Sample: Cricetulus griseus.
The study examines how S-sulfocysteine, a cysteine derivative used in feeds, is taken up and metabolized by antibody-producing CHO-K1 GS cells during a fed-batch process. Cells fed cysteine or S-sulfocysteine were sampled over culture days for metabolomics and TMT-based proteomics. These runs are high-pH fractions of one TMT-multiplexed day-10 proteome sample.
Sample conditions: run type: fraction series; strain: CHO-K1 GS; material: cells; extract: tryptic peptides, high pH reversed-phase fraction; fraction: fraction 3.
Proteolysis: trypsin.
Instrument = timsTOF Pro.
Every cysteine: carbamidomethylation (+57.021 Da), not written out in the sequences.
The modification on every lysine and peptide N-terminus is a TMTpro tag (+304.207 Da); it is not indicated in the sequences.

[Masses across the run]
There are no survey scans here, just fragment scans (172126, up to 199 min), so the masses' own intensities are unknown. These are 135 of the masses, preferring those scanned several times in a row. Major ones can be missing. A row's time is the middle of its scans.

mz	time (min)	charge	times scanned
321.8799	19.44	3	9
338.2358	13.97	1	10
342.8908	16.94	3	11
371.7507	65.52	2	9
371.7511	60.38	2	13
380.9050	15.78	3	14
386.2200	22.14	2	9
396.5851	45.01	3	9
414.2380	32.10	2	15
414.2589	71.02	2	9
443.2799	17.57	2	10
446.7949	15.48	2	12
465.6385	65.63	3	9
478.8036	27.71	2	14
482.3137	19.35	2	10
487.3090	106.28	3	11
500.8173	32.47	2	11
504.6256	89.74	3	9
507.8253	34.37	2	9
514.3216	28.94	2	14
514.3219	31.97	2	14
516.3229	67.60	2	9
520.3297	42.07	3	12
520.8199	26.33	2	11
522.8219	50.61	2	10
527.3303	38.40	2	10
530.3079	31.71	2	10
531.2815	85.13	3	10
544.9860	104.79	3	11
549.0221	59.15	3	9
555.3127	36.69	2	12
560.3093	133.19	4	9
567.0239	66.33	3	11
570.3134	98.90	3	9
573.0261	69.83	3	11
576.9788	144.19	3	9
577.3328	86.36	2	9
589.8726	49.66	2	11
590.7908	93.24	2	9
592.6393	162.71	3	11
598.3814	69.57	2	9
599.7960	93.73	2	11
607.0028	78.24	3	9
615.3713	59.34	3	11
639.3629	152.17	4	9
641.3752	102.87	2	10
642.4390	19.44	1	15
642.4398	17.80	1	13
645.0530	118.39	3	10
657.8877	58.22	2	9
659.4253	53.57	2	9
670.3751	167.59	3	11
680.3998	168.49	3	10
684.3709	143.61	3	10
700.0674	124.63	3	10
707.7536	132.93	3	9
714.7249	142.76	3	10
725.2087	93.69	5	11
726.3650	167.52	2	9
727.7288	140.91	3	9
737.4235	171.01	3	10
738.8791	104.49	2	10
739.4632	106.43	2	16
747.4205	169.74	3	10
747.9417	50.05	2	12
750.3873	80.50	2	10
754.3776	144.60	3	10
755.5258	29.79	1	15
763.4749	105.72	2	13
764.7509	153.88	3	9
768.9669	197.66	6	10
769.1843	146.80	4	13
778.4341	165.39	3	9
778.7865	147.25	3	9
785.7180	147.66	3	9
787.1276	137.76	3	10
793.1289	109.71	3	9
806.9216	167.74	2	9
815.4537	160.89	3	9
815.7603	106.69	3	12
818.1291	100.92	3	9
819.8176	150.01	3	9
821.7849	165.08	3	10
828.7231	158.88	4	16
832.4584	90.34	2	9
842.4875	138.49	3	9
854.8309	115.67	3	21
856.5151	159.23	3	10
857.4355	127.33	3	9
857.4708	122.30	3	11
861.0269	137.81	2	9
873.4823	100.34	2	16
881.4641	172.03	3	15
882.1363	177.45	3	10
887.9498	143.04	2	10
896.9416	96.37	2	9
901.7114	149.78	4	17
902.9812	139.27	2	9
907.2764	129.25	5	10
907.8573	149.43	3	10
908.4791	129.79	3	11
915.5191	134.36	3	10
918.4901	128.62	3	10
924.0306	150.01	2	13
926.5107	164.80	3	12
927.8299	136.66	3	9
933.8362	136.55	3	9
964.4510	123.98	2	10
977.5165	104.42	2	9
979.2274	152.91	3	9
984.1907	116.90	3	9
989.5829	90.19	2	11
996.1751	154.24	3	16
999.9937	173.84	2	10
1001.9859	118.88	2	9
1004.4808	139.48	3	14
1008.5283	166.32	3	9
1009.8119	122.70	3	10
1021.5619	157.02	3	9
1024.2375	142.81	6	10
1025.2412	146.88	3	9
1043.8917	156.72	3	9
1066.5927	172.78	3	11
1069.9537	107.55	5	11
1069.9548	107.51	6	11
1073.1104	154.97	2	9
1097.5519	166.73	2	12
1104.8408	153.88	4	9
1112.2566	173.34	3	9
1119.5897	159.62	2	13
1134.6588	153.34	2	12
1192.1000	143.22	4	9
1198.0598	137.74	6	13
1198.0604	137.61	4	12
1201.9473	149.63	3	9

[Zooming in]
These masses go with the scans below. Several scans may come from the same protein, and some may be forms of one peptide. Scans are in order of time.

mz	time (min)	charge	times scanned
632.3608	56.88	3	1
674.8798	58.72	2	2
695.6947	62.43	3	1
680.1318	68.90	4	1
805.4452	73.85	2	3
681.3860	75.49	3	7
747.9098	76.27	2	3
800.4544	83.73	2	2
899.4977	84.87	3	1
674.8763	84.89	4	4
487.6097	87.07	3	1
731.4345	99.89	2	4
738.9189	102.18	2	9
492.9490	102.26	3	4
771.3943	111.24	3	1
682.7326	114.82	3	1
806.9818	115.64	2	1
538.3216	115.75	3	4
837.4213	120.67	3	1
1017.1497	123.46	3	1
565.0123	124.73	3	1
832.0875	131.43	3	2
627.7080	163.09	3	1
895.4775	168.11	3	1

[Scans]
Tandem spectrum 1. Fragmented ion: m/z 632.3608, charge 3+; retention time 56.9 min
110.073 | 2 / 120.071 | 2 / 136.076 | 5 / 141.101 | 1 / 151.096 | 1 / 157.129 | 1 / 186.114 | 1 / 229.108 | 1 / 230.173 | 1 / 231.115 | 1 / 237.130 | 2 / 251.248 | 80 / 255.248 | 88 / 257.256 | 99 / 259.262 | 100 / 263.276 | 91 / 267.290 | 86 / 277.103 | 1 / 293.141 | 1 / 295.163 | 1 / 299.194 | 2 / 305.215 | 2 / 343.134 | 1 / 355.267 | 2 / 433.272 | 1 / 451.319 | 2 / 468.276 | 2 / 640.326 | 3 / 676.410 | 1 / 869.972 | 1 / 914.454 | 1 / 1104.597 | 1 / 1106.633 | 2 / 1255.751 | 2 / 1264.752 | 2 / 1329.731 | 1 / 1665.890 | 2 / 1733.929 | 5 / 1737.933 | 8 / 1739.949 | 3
Top hit: YGDQEKDK - low
Marked peaks: 451.319 is y1, 1255.751 is y5, 468.276 is b1, 640.326 is b3, 1329.731 is b6, 136.076 is Imm-Y, 305.215 is cleaved tag

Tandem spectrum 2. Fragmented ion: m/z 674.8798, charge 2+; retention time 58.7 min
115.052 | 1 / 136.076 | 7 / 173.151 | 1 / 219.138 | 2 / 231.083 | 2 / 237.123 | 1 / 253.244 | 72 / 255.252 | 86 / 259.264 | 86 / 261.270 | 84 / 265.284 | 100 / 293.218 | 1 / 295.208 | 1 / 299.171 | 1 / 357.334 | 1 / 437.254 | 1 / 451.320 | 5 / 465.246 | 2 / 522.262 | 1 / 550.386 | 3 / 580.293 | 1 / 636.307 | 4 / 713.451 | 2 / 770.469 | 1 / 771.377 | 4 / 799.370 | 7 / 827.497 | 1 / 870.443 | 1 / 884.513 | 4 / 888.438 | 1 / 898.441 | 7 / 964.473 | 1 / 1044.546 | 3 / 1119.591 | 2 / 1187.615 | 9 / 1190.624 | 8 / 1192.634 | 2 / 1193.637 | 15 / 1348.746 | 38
Top hit: CGGGYVK - high
Marked peaks: 451.320 is y1, 550.386 is y2, 713.451 is y3, 770.469 is y4, 827.497 is y5, 884.513 is y6, 465.246 is b1, 522.262 is b2, 636.307 is b4, 799.370 is b5, 898.441 is b6, 437.254 is a1, 771.377 is a5, 870.443 is a6, 1348.746 is parent, 136.076 is Imm-Y

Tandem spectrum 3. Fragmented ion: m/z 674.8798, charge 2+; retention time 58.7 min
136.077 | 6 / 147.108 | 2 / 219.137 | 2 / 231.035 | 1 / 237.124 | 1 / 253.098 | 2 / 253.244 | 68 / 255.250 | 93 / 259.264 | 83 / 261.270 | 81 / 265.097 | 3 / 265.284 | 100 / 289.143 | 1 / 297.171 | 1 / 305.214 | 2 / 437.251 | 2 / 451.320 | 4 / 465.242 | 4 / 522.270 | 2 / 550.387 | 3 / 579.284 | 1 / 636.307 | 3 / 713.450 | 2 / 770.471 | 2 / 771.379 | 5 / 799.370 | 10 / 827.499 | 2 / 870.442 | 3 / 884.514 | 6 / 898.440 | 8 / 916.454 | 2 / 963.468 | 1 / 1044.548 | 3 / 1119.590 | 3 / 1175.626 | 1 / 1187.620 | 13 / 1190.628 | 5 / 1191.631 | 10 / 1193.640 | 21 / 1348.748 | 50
Same precursor as scan 2 and at about the same time. The peaks in common include scan 2's b5, b6, y1, y2, y3, y4, y5 and y6.
Top hit: CGGGYVK - high
Marked peaks: 451.320 is y1, 550.387 is y2, 713.450 is y3, 770.471 is y4, 827.499 is y5, 884.514 is y6, 465.242 is b1, 522.270 is b2, 579.284 is b3, 636.307 is b4, 799.370 is b5, 898.440 is b6, 437.251 is a1, 771.379 is a5, 870.442 is a6, 1348.748 is parent, 136.077 is Imm-Y, 305.214 is cleaved tag

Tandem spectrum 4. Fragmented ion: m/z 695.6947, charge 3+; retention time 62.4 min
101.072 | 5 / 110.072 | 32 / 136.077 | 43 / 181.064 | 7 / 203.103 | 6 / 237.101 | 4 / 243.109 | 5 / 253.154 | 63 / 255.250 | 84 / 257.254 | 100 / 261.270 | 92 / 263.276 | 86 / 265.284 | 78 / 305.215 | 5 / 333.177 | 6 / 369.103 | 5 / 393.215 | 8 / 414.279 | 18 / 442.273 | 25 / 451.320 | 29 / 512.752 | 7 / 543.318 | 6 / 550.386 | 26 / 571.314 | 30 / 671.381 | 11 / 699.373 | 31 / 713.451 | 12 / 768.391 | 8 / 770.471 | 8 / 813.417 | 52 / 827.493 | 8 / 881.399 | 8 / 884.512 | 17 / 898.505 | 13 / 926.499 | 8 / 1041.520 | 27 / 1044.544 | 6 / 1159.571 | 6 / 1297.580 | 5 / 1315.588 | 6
Compared with scan 2, this peptide measures about 736.32 Da heavier. Recurring here: scan 2's y1, y2, y3, y4, y5 and y6.
Top hit: HEQNIDCGGGYVK - very high
Marked peaks: 451.320 is y1, 550.386 is y2, 713.451 is y3, 770.471 is y4, 827.493 is y5, 884.512 is y6, 1044.544 is y7, 1159.571 is y8, 442.273 is b1, 571.314 is b2, 699.373 is b3, 813.417 is b4, 926.499 is b5, 1041.520 is b6, 1315.588 is b9, 512.752 is b6-NH3++, 1297.580 is b9-H2O, 414.279 is a1, 543.318 is a2, 671.381 is a3, 898.505 is a5, 243.109 is internal QN, 101.072 is Imm-Q, 110.072 is Imm-H, 136.077 is Imm-Y, 305.215 is cleaved tag

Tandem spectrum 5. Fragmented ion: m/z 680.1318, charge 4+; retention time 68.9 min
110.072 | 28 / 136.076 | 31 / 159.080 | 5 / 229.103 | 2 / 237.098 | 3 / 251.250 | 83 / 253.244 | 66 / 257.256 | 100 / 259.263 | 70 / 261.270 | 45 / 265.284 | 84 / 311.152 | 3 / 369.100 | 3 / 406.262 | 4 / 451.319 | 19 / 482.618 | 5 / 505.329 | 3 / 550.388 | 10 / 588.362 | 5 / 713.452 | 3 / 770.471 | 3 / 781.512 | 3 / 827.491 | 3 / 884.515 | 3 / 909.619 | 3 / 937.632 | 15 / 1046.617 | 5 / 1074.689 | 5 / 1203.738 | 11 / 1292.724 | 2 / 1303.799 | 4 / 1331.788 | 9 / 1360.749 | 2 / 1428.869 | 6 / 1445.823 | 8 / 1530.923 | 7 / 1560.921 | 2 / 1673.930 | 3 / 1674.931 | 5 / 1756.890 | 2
Relative to scan 4, the neutral mass is about 632.44 Da heavier. Shared peaks include scan 4's y1, y2, y3, y4, y5 and y6. Moved by the same mass: that scan's b1 to 1074.689 (b4 here), b2 to 1203.738 (b5 here), b3 to 1331.788 (b6 here), b4 to 1445.823 (b7 here), b6 to 1673.930 (b9 here).
Top hit: TVKHEQNIDCGGGYVK - high
Marked peaks: 451.319 is y1, 550.388 is y2, 713.452 is y3, 770.471 is y4, 827.491 is y5, 884.515 is y6, 406.262 is b1, 505.329 is b2, 937.632 is b3, 1074.689 is b4, 1203.738 is b5, 1331.788 is b6, 1445.823 is b7, 482.618 is b7+++, 1673.930 is b9, 1303.799 is a6, 110.072 is Imm-H, 136.076 is Imm-Y, 1674.931 is b9 iso1

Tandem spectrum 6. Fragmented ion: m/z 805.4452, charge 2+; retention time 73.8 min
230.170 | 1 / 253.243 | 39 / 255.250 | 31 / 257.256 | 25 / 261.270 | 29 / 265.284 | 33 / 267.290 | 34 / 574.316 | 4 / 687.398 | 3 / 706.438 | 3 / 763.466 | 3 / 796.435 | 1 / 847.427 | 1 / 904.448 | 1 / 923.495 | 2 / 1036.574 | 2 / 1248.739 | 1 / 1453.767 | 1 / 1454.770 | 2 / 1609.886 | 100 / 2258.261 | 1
Top hit: GPDICGPGTK - high
Marked peaks: 706.438 is y4, 763.466 is y5, 923.495 is y6, 1036.574 is y7, 574.316 is b3, 687.398 is b4, 847.427 is b5, 904.448 is b6, 796.435 is parent-H2O++, 1609.886 is parent

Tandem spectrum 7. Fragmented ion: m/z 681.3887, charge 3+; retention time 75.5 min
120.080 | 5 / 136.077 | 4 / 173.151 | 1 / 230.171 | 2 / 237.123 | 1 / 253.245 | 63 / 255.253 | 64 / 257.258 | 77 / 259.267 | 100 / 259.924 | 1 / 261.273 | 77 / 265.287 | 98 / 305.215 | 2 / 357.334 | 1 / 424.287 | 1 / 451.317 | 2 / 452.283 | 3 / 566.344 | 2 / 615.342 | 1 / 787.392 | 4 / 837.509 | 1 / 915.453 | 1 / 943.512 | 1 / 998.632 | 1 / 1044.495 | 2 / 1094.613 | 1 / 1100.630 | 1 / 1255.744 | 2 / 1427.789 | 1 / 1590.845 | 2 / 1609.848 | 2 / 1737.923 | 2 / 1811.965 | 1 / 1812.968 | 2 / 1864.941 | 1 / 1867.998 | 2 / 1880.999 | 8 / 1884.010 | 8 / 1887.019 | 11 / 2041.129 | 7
Top hit: FYGDQEKDK - high
Marked peaks: 451.317 is y1, 566.344 is y2, 998.632 is y3, 1255.744 is y5, 1427.789 is y7, 1590.845 is y8, 452.283 is b1, 615.342 is b2, 787.392 is b4, 915.453 is b5, 1044.495 is b6, 424.287 is a1, 120.080 is Imm-F, 136.077 is Imm-Y, 305.215 is cleaved tag

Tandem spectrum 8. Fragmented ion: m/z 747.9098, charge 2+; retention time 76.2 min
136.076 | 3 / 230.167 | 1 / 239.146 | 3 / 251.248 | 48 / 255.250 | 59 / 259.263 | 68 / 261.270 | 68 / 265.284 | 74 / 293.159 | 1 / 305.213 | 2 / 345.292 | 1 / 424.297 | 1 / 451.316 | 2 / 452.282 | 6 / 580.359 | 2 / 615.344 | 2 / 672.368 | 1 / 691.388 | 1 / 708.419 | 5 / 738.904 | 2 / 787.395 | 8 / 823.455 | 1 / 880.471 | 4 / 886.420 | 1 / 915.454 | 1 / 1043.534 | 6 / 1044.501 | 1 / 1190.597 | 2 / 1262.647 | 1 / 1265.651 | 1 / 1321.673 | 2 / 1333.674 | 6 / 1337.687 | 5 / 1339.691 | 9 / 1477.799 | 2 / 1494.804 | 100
Compared with scan 7, this peptide measures about 547.34 Da lighter. Shared peaks include scan 7's b1, b2, b4, b5, b6 and y1. Shifted by that mass: that scan's y5 to 708.419 (y3 here).
Top hit: FYGDQEK - high
Marked peaks: 451.316 is y1, 580.359 is y2, 708.419 is y3, 823.455 is y4, 880.471 is y5, 1043.534 is y6, 452.282 is b1, 615.344 is b2, 672.368 is b3, 787.395 is b4, 915.454 is b5, 1044.501 is b6, 691.388 is y3-NH3, 738.904 is parent-H2O++, 1494.804 is parent, 136.076 is Imm-Y, 305.213 is cleaved tag

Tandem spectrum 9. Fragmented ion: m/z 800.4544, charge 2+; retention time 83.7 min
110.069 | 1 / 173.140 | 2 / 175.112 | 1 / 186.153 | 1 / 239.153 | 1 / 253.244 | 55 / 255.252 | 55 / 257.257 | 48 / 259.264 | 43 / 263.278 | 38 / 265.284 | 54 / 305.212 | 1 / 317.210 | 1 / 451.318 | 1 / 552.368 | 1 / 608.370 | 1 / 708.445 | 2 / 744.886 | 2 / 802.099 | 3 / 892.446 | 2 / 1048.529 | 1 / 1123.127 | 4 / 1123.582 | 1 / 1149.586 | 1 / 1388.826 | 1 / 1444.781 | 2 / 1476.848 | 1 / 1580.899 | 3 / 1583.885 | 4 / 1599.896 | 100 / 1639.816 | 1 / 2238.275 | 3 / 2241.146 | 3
Top hit: GNETWGVTK - low
Marked peaks: 451.318 is y1, 552.368 is y2, 708.445 is y4, 892.446 is b5, 1048.529 is b7, 1149.586 is b8, 1599.896 is parent, 305.212 is cleaved tag

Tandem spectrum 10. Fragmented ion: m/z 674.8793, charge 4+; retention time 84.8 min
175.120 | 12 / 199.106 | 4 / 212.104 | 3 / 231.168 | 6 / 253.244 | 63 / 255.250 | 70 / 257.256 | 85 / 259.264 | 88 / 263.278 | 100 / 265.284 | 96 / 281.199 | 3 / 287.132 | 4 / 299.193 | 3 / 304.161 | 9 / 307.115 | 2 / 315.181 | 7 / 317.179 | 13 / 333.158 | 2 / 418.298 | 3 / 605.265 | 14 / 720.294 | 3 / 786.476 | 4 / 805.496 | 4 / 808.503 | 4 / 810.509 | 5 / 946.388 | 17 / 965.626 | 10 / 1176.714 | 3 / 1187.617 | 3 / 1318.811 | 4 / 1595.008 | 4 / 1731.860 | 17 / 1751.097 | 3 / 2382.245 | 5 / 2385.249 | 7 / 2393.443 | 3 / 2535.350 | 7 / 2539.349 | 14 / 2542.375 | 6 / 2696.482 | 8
Top hit: IKDPNAAKPEDWDER - high
Marked peaks: 175.120 is y1, 304.161 is y2, 605.265 is y4, 720.294 is y5, 946.388 is y7, 1731.860 is y12, 418.298 is b1, 965.626 is b3, 1176.714 is b5, 1751.097 is b8, 287.132 is y2-NH3, 2696.482 is parent

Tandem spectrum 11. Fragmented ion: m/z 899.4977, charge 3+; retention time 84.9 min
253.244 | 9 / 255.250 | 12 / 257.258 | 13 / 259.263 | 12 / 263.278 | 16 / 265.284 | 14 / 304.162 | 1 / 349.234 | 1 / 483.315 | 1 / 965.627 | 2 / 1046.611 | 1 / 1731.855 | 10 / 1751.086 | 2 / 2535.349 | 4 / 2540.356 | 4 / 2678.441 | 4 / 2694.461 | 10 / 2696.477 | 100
Same neutral mass as scan 10, in a different charge state and at about the same time. The peaks in common include that scan's b3, b8, y2 and y12.
Top hit: IKDPNAAKPEDWDER - high
Marked peaks: 304.162 is y2, 1731.855 is y12, 965.627 is b3, 483.315 is b3++, 1751.086 is b8, 1046.611 is b11++, 2696.477 is parent

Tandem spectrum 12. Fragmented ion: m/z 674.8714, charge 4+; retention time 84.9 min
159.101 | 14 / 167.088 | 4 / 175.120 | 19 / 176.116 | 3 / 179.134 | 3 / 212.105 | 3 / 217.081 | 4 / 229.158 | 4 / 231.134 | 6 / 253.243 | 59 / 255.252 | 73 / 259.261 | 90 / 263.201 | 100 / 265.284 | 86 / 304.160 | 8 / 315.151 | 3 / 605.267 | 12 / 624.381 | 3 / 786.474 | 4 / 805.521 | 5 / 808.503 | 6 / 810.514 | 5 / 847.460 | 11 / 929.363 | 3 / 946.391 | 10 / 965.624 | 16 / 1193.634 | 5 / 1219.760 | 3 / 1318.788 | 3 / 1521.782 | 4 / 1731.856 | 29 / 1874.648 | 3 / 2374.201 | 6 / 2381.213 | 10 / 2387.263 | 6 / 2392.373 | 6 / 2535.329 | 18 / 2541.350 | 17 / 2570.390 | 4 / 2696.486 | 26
The same neutral mass as scan 11, in a different charge state and at about the same time. The peaks in common include that scan's b3, y2 and y12.
Top hit: IKDPNAAKPEDWDER - high
Marked peaks: 175.120 is y1, 304.160 is y2, 605.267 is y4, 946.391 is y7, 1731.856 is y12, 965.624 is b3, 624.381 is b6++, 1318.788 is b7, 929.363 is y7-NH3, 2696.486 is parent

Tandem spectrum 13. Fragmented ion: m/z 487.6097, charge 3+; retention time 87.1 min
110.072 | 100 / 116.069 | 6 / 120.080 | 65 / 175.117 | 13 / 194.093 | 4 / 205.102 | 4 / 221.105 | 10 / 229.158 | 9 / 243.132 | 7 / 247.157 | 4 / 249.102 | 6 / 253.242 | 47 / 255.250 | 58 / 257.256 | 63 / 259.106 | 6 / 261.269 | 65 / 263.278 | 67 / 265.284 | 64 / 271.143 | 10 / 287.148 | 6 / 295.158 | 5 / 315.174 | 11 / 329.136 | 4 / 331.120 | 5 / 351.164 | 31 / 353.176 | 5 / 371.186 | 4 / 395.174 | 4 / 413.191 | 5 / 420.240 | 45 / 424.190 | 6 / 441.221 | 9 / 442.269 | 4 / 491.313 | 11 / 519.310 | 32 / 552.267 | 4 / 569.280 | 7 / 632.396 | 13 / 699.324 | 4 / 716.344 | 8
Top hit: DVLLFQHER - very high
Marked peaks: 175.117 is y1, 441.221 is y3, 569.280 is y4, 716.344 is y5, 420.240 is b1, 519.310 is b2, 632.396 is b3, 424.190 is y3-NH3, 699.324 is y5-NH3, 491.313 is a2, 413.191 is internal FQH, 110.072 is Imm-H, 120.080 is Imm-F

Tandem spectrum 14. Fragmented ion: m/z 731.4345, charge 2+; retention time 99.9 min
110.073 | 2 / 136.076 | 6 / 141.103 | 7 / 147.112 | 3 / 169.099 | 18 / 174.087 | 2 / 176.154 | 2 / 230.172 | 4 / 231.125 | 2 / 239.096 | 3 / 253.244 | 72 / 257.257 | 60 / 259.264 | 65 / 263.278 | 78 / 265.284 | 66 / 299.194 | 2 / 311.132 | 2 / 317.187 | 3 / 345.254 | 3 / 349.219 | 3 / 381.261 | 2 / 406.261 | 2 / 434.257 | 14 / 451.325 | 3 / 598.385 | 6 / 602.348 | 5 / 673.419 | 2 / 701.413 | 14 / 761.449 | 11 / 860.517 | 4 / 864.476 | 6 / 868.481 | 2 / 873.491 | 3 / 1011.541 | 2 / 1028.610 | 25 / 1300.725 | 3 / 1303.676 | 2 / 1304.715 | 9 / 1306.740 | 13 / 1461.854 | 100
Top hit: EPAVYFK - very high
Marked peaks: 451.325 is y1, 598.385 is y2, 761.449 is y3, 860.517 is y4, 1028.610 is y6, 434.257 is b1, 602.348 is b3, 701.413 is b4, 864.476 is b5, 1011.541 is b6, 406.261 is a1, 673.419 is a4, 1461.854 is parent, 136.076 is Imm-Y

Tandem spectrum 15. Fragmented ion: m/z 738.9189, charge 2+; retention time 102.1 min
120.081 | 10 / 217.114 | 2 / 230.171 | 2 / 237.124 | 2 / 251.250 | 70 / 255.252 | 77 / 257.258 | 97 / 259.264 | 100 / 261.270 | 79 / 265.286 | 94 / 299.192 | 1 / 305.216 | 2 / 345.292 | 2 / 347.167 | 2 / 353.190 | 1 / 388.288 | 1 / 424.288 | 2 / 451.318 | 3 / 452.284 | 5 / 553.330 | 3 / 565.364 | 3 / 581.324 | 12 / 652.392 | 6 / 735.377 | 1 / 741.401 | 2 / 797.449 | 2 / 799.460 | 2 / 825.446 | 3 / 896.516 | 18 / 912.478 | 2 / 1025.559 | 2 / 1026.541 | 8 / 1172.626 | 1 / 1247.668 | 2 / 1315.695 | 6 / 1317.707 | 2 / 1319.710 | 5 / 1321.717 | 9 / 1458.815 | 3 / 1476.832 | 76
Top hit: FEPFSNK - high
Marked peaks: 451.318 is y1, 565.364 is y2, 652.392 is y3, 799.460 is y4, 896.516 is y5, 1025.559 is y6, 452.284 is b1, 581.324 is b2, 825.446 is b4, 912.478 is b5, 424.288 is a1, 553.330 is a2, 797.449 is a4, 1476.832 is parent, 120.081 is Imm-F, 305.216 is cleaved tag

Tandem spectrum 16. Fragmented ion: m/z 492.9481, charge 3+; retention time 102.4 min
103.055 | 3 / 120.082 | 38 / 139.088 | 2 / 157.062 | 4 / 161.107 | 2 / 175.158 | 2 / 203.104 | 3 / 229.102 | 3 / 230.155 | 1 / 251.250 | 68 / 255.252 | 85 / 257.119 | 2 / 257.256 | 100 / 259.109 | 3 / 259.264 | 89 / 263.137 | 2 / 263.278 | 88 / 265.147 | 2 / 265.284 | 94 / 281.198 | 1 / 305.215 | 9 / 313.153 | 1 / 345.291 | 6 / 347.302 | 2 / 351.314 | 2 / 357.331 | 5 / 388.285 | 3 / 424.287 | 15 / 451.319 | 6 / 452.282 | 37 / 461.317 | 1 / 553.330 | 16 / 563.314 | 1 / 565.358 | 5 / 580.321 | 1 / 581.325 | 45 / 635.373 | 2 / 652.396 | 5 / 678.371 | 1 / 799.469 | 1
Same neutral mass as scan 15, at another charge and at about the same time. Recurring here: that scan's b1, b2, y1, y2, y3 and y4.
Top hit: FEPFSNK - very high
Marked peaks: 451.319 is y1, 565.358 is y2, 652.396 is y3, 799.469 is y4, 452.282 is b1, 581.325 is b2, 678.371 is b3, 635.373 is y3-NH3, 563.314 is b2-H2O, 424.287 is a1, 553.330 is a2, 120.082 is Imm-F, 305.215 is cleaved tag

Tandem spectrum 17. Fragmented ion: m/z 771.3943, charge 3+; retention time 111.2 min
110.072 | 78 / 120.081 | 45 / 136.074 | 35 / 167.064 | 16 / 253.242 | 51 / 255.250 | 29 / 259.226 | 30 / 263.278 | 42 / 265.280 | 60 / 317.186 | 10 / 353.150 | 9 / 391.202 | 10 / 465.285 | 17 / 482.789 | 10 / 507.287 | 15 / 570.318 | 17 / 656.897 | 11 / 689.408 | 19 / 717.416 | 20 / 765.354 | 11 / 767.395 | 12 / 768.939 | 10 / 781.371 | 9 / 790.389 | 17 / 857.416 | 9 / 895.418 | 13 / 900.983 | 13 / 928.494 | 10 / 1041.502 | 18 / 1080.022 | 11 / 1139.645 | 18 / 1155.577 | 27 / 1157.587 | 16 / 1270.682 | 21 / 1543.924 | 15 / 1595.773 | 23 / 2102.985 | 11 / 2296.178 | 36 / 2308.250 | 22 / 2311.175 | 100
Top hit: AGHFPNTQLFDNTVGAYR - high
Marked peaks: 895.418 is y8, 1155.577 is y10, 1595.773 is y14, 928.494 is b6, 1157.587 is b8, 1270.682 is b9, 110.072 is Imm-H, 120.081 is Imm-F, 136.074 is Imm-Y

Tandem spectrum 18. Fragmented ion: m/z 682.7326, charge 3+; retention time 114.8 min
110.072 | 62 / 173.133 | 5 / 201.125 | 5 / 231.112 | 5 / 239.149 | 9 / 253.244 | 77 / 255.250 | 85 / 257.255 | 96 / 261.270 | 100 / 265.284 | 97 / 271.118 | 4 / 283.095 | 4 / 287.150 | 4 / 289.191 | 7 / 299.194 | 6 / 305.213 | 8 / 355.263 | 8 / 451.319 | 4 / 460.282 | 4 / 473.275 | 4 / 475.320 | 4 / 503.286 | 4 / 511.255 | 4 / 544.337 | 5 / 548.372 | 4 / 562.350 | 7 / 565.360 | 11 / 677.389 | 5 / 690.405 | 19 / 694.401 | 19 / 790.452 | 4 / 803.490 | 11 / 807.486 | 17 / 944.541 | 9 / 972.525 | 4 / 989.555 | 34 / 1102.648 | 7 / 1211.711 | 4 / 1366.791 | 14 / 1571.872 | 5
Top hit: LGSQLADLHLENK - very high
Marked peaks: 451.319 is y1, 565.360 is y2, 694.401 is y3, 807.486 is y4, 944.541 is y5, 1571.872 is y11, 475.320 is b2, 562.350 is b3, 690.405 is b4, 803.490 is b5, 989.555 is b7, 1102.648 is b8, 790.452 is y4-NH3, 544.337 is b3-H2O, 972.525 is b7-NH3, 110.072 is Imm-H, 305.213 is cleaved tag

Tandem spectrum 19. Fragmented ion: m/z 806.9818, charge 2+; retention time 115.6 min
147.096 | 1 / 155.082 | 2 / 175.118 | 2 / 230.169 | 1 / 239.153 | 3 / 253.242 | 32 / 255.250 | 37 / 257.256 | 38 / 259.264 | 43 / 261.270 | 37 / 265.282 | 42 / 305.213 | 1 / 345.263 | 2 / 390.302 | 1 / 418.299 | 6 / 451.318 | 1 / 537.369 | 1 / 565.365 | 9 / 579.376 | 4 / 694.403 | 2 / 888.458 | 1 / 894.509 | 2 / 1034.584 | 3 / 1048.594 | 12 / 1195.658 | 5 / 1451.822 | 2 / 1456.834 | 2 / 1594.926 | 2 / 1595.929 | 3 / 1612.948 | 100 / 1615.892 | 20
Top hit: LFPGSLDQK - high
Marked peaks: 451.318 is y1, 579.376 is y2, 694.403 is y3, 894.509 is y5, 1048.594 is y7, 1195.658 is y8, 418.299 is b1, 565.365 is b2, 1034.584 is b7, 390.302 is a1, 537.369 is a2, 1612.948 is parent, 305.213 is cleaved tag

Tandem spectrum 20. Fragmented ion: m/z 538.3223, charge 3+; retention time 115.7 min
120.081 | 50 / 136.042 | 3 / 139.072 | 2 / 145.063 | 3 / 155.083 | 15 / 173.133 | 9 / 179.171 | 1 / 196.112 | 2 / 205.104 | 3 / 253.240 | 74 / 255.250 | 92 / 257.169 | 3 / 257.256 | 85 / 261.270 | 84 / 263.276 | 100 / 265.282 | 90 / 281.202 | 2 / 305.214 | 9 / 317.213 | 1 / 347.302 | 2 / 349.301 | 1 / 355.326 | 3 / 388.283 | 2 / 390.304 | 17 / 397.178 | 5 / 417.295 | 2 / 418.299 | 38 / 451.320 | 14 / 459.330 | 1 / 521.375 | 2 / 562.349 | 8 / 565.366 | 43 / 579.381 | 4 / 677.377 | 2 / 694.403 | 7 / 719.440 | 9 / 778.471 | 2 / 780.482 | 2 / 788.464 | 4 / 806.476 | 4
Same neutral mass as scan 19, in a different charge state and at about the same time. Recurring here: scan 19's b1, b2, y1, y2 and y3.
Top hit: LFPGSLDQK - very high
Marked peaks: 451.320 is y1, 579.381 is y2, 694.403 is y3, 418.299 is b1, 565.366 is b2, 719.440 is b4, 806.476 is b5, 562.349 is y2-NH3, 677.377 is y3-NH3, 788.464 is b5-H2O, 390.304 is a1, 120.081 is Imm-F, 305.214 is cleaved tag

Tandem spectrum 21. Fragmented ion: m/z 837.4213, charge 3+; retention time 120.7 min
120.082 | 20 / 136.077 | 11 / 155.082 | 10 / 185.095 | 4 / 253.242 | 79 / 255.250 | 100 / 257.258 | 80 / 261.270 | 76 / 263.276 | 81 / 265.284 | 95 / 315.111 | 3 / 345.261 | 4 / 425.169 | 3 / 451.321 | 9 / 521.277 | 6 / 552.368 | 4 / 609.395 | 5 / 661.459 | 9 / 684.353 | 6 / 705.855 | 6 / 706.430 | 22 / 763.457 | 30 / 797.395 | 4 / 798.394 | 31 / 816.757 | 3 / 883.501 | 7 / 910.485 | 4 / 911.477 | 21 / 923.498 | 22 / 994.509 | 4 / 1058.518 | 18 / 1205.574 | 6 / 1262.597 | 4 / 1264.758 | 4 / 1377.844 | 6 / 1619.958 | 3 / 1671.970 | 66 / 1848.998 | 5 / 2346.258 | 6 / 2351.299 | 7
Against scan 6, the neutral mass is about 900.37 Da heavier. The peaks in common include that scan's y4, y5 and y6.
Top hit: SEYNIM(ox)FGPDICGPGTK - very high
Marked peaks: 451.321 is y1, 552.368 is y2, 609.395 is y3, 706.430 is y4, 763.457 is y5, 923.498 is y6, 684.353 is b3, 798.394 is b4, 911.477 is b5, 1058.518 is b6, 1205.574 is b7, 1262.597 is b8, 315.111 is internal CGP, 120.082 is Imm-F, 136.077 is Imm-Y

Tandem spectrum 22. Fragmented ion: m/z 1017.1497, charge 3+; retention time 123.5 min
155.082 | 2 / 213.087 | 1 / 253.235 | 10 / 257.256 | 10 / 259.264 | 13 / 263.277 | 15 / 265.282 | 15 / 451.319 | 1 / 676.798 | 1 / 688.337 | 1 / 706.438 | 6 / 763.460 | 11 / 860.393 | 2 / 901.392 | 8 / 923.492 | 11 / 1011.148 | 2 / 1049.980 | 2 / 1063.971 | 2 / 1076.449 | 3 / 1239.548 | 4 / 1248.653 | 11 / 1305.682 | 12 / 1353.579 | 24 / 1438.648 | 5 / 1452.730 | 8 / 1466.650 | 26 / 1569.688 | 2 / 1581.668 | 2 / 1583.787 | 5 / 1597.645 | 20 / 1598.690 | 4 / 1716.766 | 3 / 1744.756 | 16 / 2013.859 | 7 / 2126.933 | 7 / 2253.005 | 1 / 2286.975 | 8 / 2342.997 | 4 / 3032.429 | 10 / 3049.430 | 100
Against scan 6, the neutral mass is about 1439.55 Da heavier. Recurring here: scan 6's y4, y5 and y6. Shifted by that mass: scan 6's b3 to 2013.859 (b15 here), b4 to 2126.933 (b16 here), b5 to 2286.975 (b17 here).
Top hit: DMHGDSEYNIMFGPDICGPGTK - very high
Marked peaks: 451.319 is y1, 706.438 is y4, 763.460 is y5, 923.492 is y6, 1248.653 is y9, 1305.682 is y10, 1452.730 is y11, 1583.787 is y12, 688.337 is b3, 860.393 is b5, 1076.449 is b7, 1353.579 is b9, 1466.650 is b10, 1744.756 is b12, 901.392 is b13++, 2013.859 is b15, 2126.933 is b16, 1063.971 is b16++, 2286.975 is b17, 1438.648 is a10, 1716.766 is a12, 1011.148 is parent-H2O+++, 3049.430 is parent, 155.082 is internal GP, 213.087 is internal PD

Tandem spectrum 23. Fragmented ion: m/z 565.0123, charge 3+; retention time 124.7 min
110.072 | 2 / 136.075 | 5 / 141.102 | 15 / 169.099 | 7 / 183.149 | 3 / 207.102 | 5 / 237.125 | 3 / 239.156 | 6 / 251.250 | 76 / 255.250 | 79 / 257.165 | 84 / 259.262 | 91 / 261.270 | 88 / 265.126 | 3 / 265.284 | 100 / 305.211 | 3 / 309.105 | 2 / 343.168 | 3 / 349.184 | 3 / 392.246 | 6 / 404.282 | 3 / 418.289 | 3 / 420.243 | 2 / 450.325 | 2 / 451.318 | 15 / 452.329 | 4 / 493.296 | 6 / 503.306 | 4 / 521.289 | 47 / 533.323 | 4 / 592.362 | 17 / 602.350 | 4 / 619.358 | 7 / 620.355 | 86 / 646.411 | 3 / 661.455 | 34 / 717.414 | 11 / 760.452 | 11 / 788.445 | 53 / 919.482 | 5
Top hit: SEVPAMLPLK - very high
Marked peaks: 451.318 is y1, 661.455 is y3, 392.246 is b1, 521.289 is b2, 620.355 is b3, 717.414 is b4, 788.445 is b5, 919.482 is b6, 602.350 is b3-H2O, 493.296 is a2, 592.362 is a3, 760.452 is a5, 305.211 is cleaved tag

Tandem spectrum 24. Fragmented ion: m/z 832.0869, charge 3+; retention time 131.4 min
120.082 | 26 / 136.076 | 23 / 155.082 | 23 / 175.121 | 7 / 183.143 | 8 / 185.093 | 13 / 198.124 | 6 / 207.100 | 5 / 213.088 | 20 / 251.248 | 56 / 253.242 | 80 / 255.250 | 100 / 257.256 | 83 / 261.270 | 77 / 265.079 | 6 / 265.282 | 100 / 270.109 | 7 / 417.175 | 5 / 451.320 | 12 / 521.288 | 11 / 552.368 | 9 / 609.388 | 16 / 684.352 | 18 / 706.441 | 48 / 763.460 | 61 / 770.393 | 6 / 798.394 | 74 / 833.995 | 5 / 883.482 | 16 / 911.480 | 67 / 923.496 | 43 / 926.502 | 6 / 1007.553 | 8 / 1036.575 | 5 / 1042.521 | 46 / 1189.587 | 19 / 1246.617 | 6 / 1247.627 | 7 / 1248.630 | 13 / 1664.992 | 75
Relative to scan 21, this peptide measures about 16.00 Da lighter. Recurring here: that scan's b4, b5, y1, y2, y3, y4, y5 and y6. Shifted by that mass: scan 21's b6 to 1042.521, b7 to 1189.587, b8 to 1246.617.
Top hit: SEYNIMFGPDICGPGTK - very high
Marked peaks: 451.320 is y1, 552.368 is y2, 609.388 is y3, 706.441 is y4, 763.460 is y5, 923.496 is y6, 1036.575 is y7, 521.288 is b2, 684.352 is b3, 798.394 is b4, 911.480 is b5, 1042.521 is b6, 1189.587 is b7, 1246.617 is b8, 883.482 is a5, 1247.627 is parent++, 270.109 is internal GPD, 417.175 is internal FGPD, 120.082 is Imm-F, 136.076 is Imm-Y

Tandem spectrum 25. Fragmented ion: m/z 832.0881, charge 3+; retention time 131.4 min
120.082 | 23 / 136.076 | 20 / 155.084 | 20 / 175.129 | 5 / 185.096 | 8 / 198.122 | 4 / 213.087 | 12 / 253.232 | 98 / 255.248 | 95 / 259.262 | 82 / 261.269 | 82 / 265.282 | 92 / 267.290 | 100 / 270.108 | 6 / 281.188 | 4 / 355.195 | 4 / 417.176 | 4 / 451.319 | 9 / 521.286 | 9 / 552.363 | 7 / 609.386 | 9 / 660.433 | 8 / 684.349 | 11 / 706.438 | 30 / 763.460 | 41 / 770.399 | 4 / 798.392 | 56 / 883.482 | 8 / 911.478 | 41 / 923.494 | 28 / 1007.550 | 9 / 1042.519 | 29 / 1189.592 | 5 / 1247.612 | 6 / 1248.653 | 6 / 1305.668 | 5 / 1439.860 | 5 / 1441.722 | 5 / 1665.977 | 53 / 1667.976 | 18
Same precursor as scan 24 and at about the same time. Shared peaks include that scan's b6, b7, y1, y2, y3, y4, y5 and y6.
Top hit: SEYNIMFGPDICGPGTK - very high
Marked peaks: 451.319 is y1, 552.363 is y2, 609.386 is y3, 706.438 is y4, 763.460 is y5, 923.494 is y6, 1248.653 is y9, 1305.668 is y10, 521.286 is b2, 684.349 is b3, 798.392 is b4, 911.478 is b5, 1042.519 is b6, 1189.592 is b7, 770.399 is a4, 883.482 is a5, 270.108 is internal GPD, 417.176 is internal FGPD, 120.082 is Imm-F, 136.076 is Imm-Y

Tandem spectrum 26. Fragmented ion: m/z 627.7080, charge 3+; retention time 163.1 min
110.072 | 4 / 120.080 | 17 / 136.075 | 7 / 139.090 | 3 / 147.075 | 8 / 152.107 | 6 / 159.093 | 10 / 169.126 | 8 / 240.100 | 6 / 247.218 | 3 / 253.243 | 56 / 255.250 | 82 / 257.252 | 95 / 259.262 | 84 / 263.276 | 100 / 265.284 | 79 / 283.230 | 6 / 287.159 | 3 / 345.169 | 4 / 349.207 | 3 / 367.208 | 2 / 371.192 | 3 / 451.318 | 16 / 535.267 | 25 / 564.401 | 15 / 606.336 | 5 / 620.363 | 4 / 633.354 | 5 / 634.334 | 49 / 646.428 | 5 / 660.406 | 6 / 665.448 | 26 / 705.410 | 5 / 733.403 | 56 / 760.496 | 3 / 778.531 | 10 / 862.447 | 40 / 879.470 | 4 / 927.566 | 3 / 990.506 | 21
Top hit: DDVVEQLLTLK - very high
Marked peaks: 451.318 is y1, 564.401 is y2, 665.448 is y3, 778.531 is y4, 535.267 is b2, 634.334 is b3, 733.403 is b4, 862.447 is b5, 990.506 is b6, 606.336 is a3, 705.410 is a4, 371.192 is internal EQL

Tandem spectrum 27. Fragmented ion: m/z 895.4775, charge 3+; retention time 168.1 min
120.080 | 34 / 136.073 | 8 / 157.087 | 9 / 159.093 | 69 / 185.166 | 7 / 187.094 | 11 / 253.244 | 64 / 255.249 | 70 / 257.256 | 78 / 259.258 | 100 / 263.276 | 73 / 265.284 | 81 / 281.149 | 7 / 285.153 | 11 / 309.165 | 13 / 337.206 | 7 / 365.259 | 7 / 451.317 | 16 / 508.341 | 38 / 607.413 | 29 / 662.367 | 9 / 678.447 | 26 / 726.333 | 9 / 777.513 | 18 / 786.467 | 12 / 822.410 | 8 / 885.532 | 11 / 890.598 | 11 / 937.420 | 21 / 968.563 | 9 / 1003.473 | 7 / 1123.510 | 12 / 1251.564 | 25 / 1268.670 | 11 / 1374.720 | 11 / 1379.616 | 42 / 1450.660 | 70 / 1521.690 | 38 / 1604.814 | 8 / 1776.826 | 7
Top hit: ELDCDWQQAASSVLVAVGK - very high
Marked peaks: 451.317 is y1, 508.341 is y2, 607.413 is y3, 678.447 is y4, 777.513 is y5, 890.598 is y6, 662.367 is b3, 822.410 is b4, 937.420 is b5, 1123.510 is b6, 1251.564 is b7, 1379.616 is b8, 1450.660 is b9, 1521.690 is b10, 1776.826 is b13-H2O, 159.093 is Imm-W

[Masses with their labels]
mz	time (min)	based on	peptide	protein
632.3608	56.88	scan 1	YGDQEKDK (uncertain)	CALR, if the peptide is right
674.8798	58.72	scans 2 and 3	CGGGYVK	CALR
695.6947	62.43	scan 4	HEQNIDCGGGYVK	CALR
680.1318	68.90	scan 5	TVKHEQNIDCGGGYVK	CALR
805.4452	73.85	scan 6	GPDICGPGTK	CALR
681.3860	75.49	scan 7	FYGDQEKDK	CALR
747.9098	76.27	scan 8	FYGDQEK	CALR
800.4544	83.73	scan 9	GNETWGVTK (only a guess)	CALR, if the peptide is right
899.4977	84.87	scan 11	IKDPNAAKPEDWDER	a variant or close relative of CALR
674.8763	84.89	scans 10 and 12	IKDPNAAKPEDWDER	a variant or close relative of CALR
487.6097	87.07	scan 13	DVLLFQHER	Tmem223
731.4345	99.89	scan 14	EPAVYFK	CALR
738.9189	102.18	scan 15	FEPFSNK	CALR
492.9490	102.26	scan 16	FEPFSNK	CALR
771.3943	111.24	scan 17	AGHFPNTQLFDNTVGAYR	Tmem223
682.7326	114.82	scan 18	LGSQLADLHLENK	Fn3krp
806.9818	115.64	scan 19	LFPGSLDQK	CALR
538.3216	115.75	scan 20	LFPGSLDQK	CALR
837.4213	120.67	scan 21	SEYNIM(ox)FGPDICGPGTK	CALR
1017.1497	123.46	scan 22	DMHGDSEYNIMFGPDICGPGTK	CALR
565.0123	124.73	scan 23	SEVPAMLPLK	Tmem223
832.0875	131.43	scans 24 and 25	SEYNIMFGPDICGPGTK	CALR
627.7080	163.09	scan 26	DDVVEQLLTLK	Mroh1
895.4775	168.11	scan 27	ELDCDWQQAASSVLVAVGK	Mroh1

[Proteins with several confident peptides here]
- Scans 2, 3, 4, 5, 6, 7, 8, 10, 11, 12, 14, 15, 16, 19, 20, 21, 22, 24 and 25: 12 peptides of Calreticulin (CALR, Q8K3H7) or of its close relatives. Scans 1 and 9 may belong here too.
- Scans 13, 17 and 23: 3 peptides of Transmembrane protein (Tmem223, G3II28). These scans cover residues 32-40, 157-166 and 179-196 of its 198 residues.
- Scans 26 and 27: 2 peptides of Maestro heat-like repeat-containing protein family member 1 isoform X7 (Mroh1, A0A9J7GRV2). These scans cover residues 101-119 and 1011-1021 of its 1660 residues.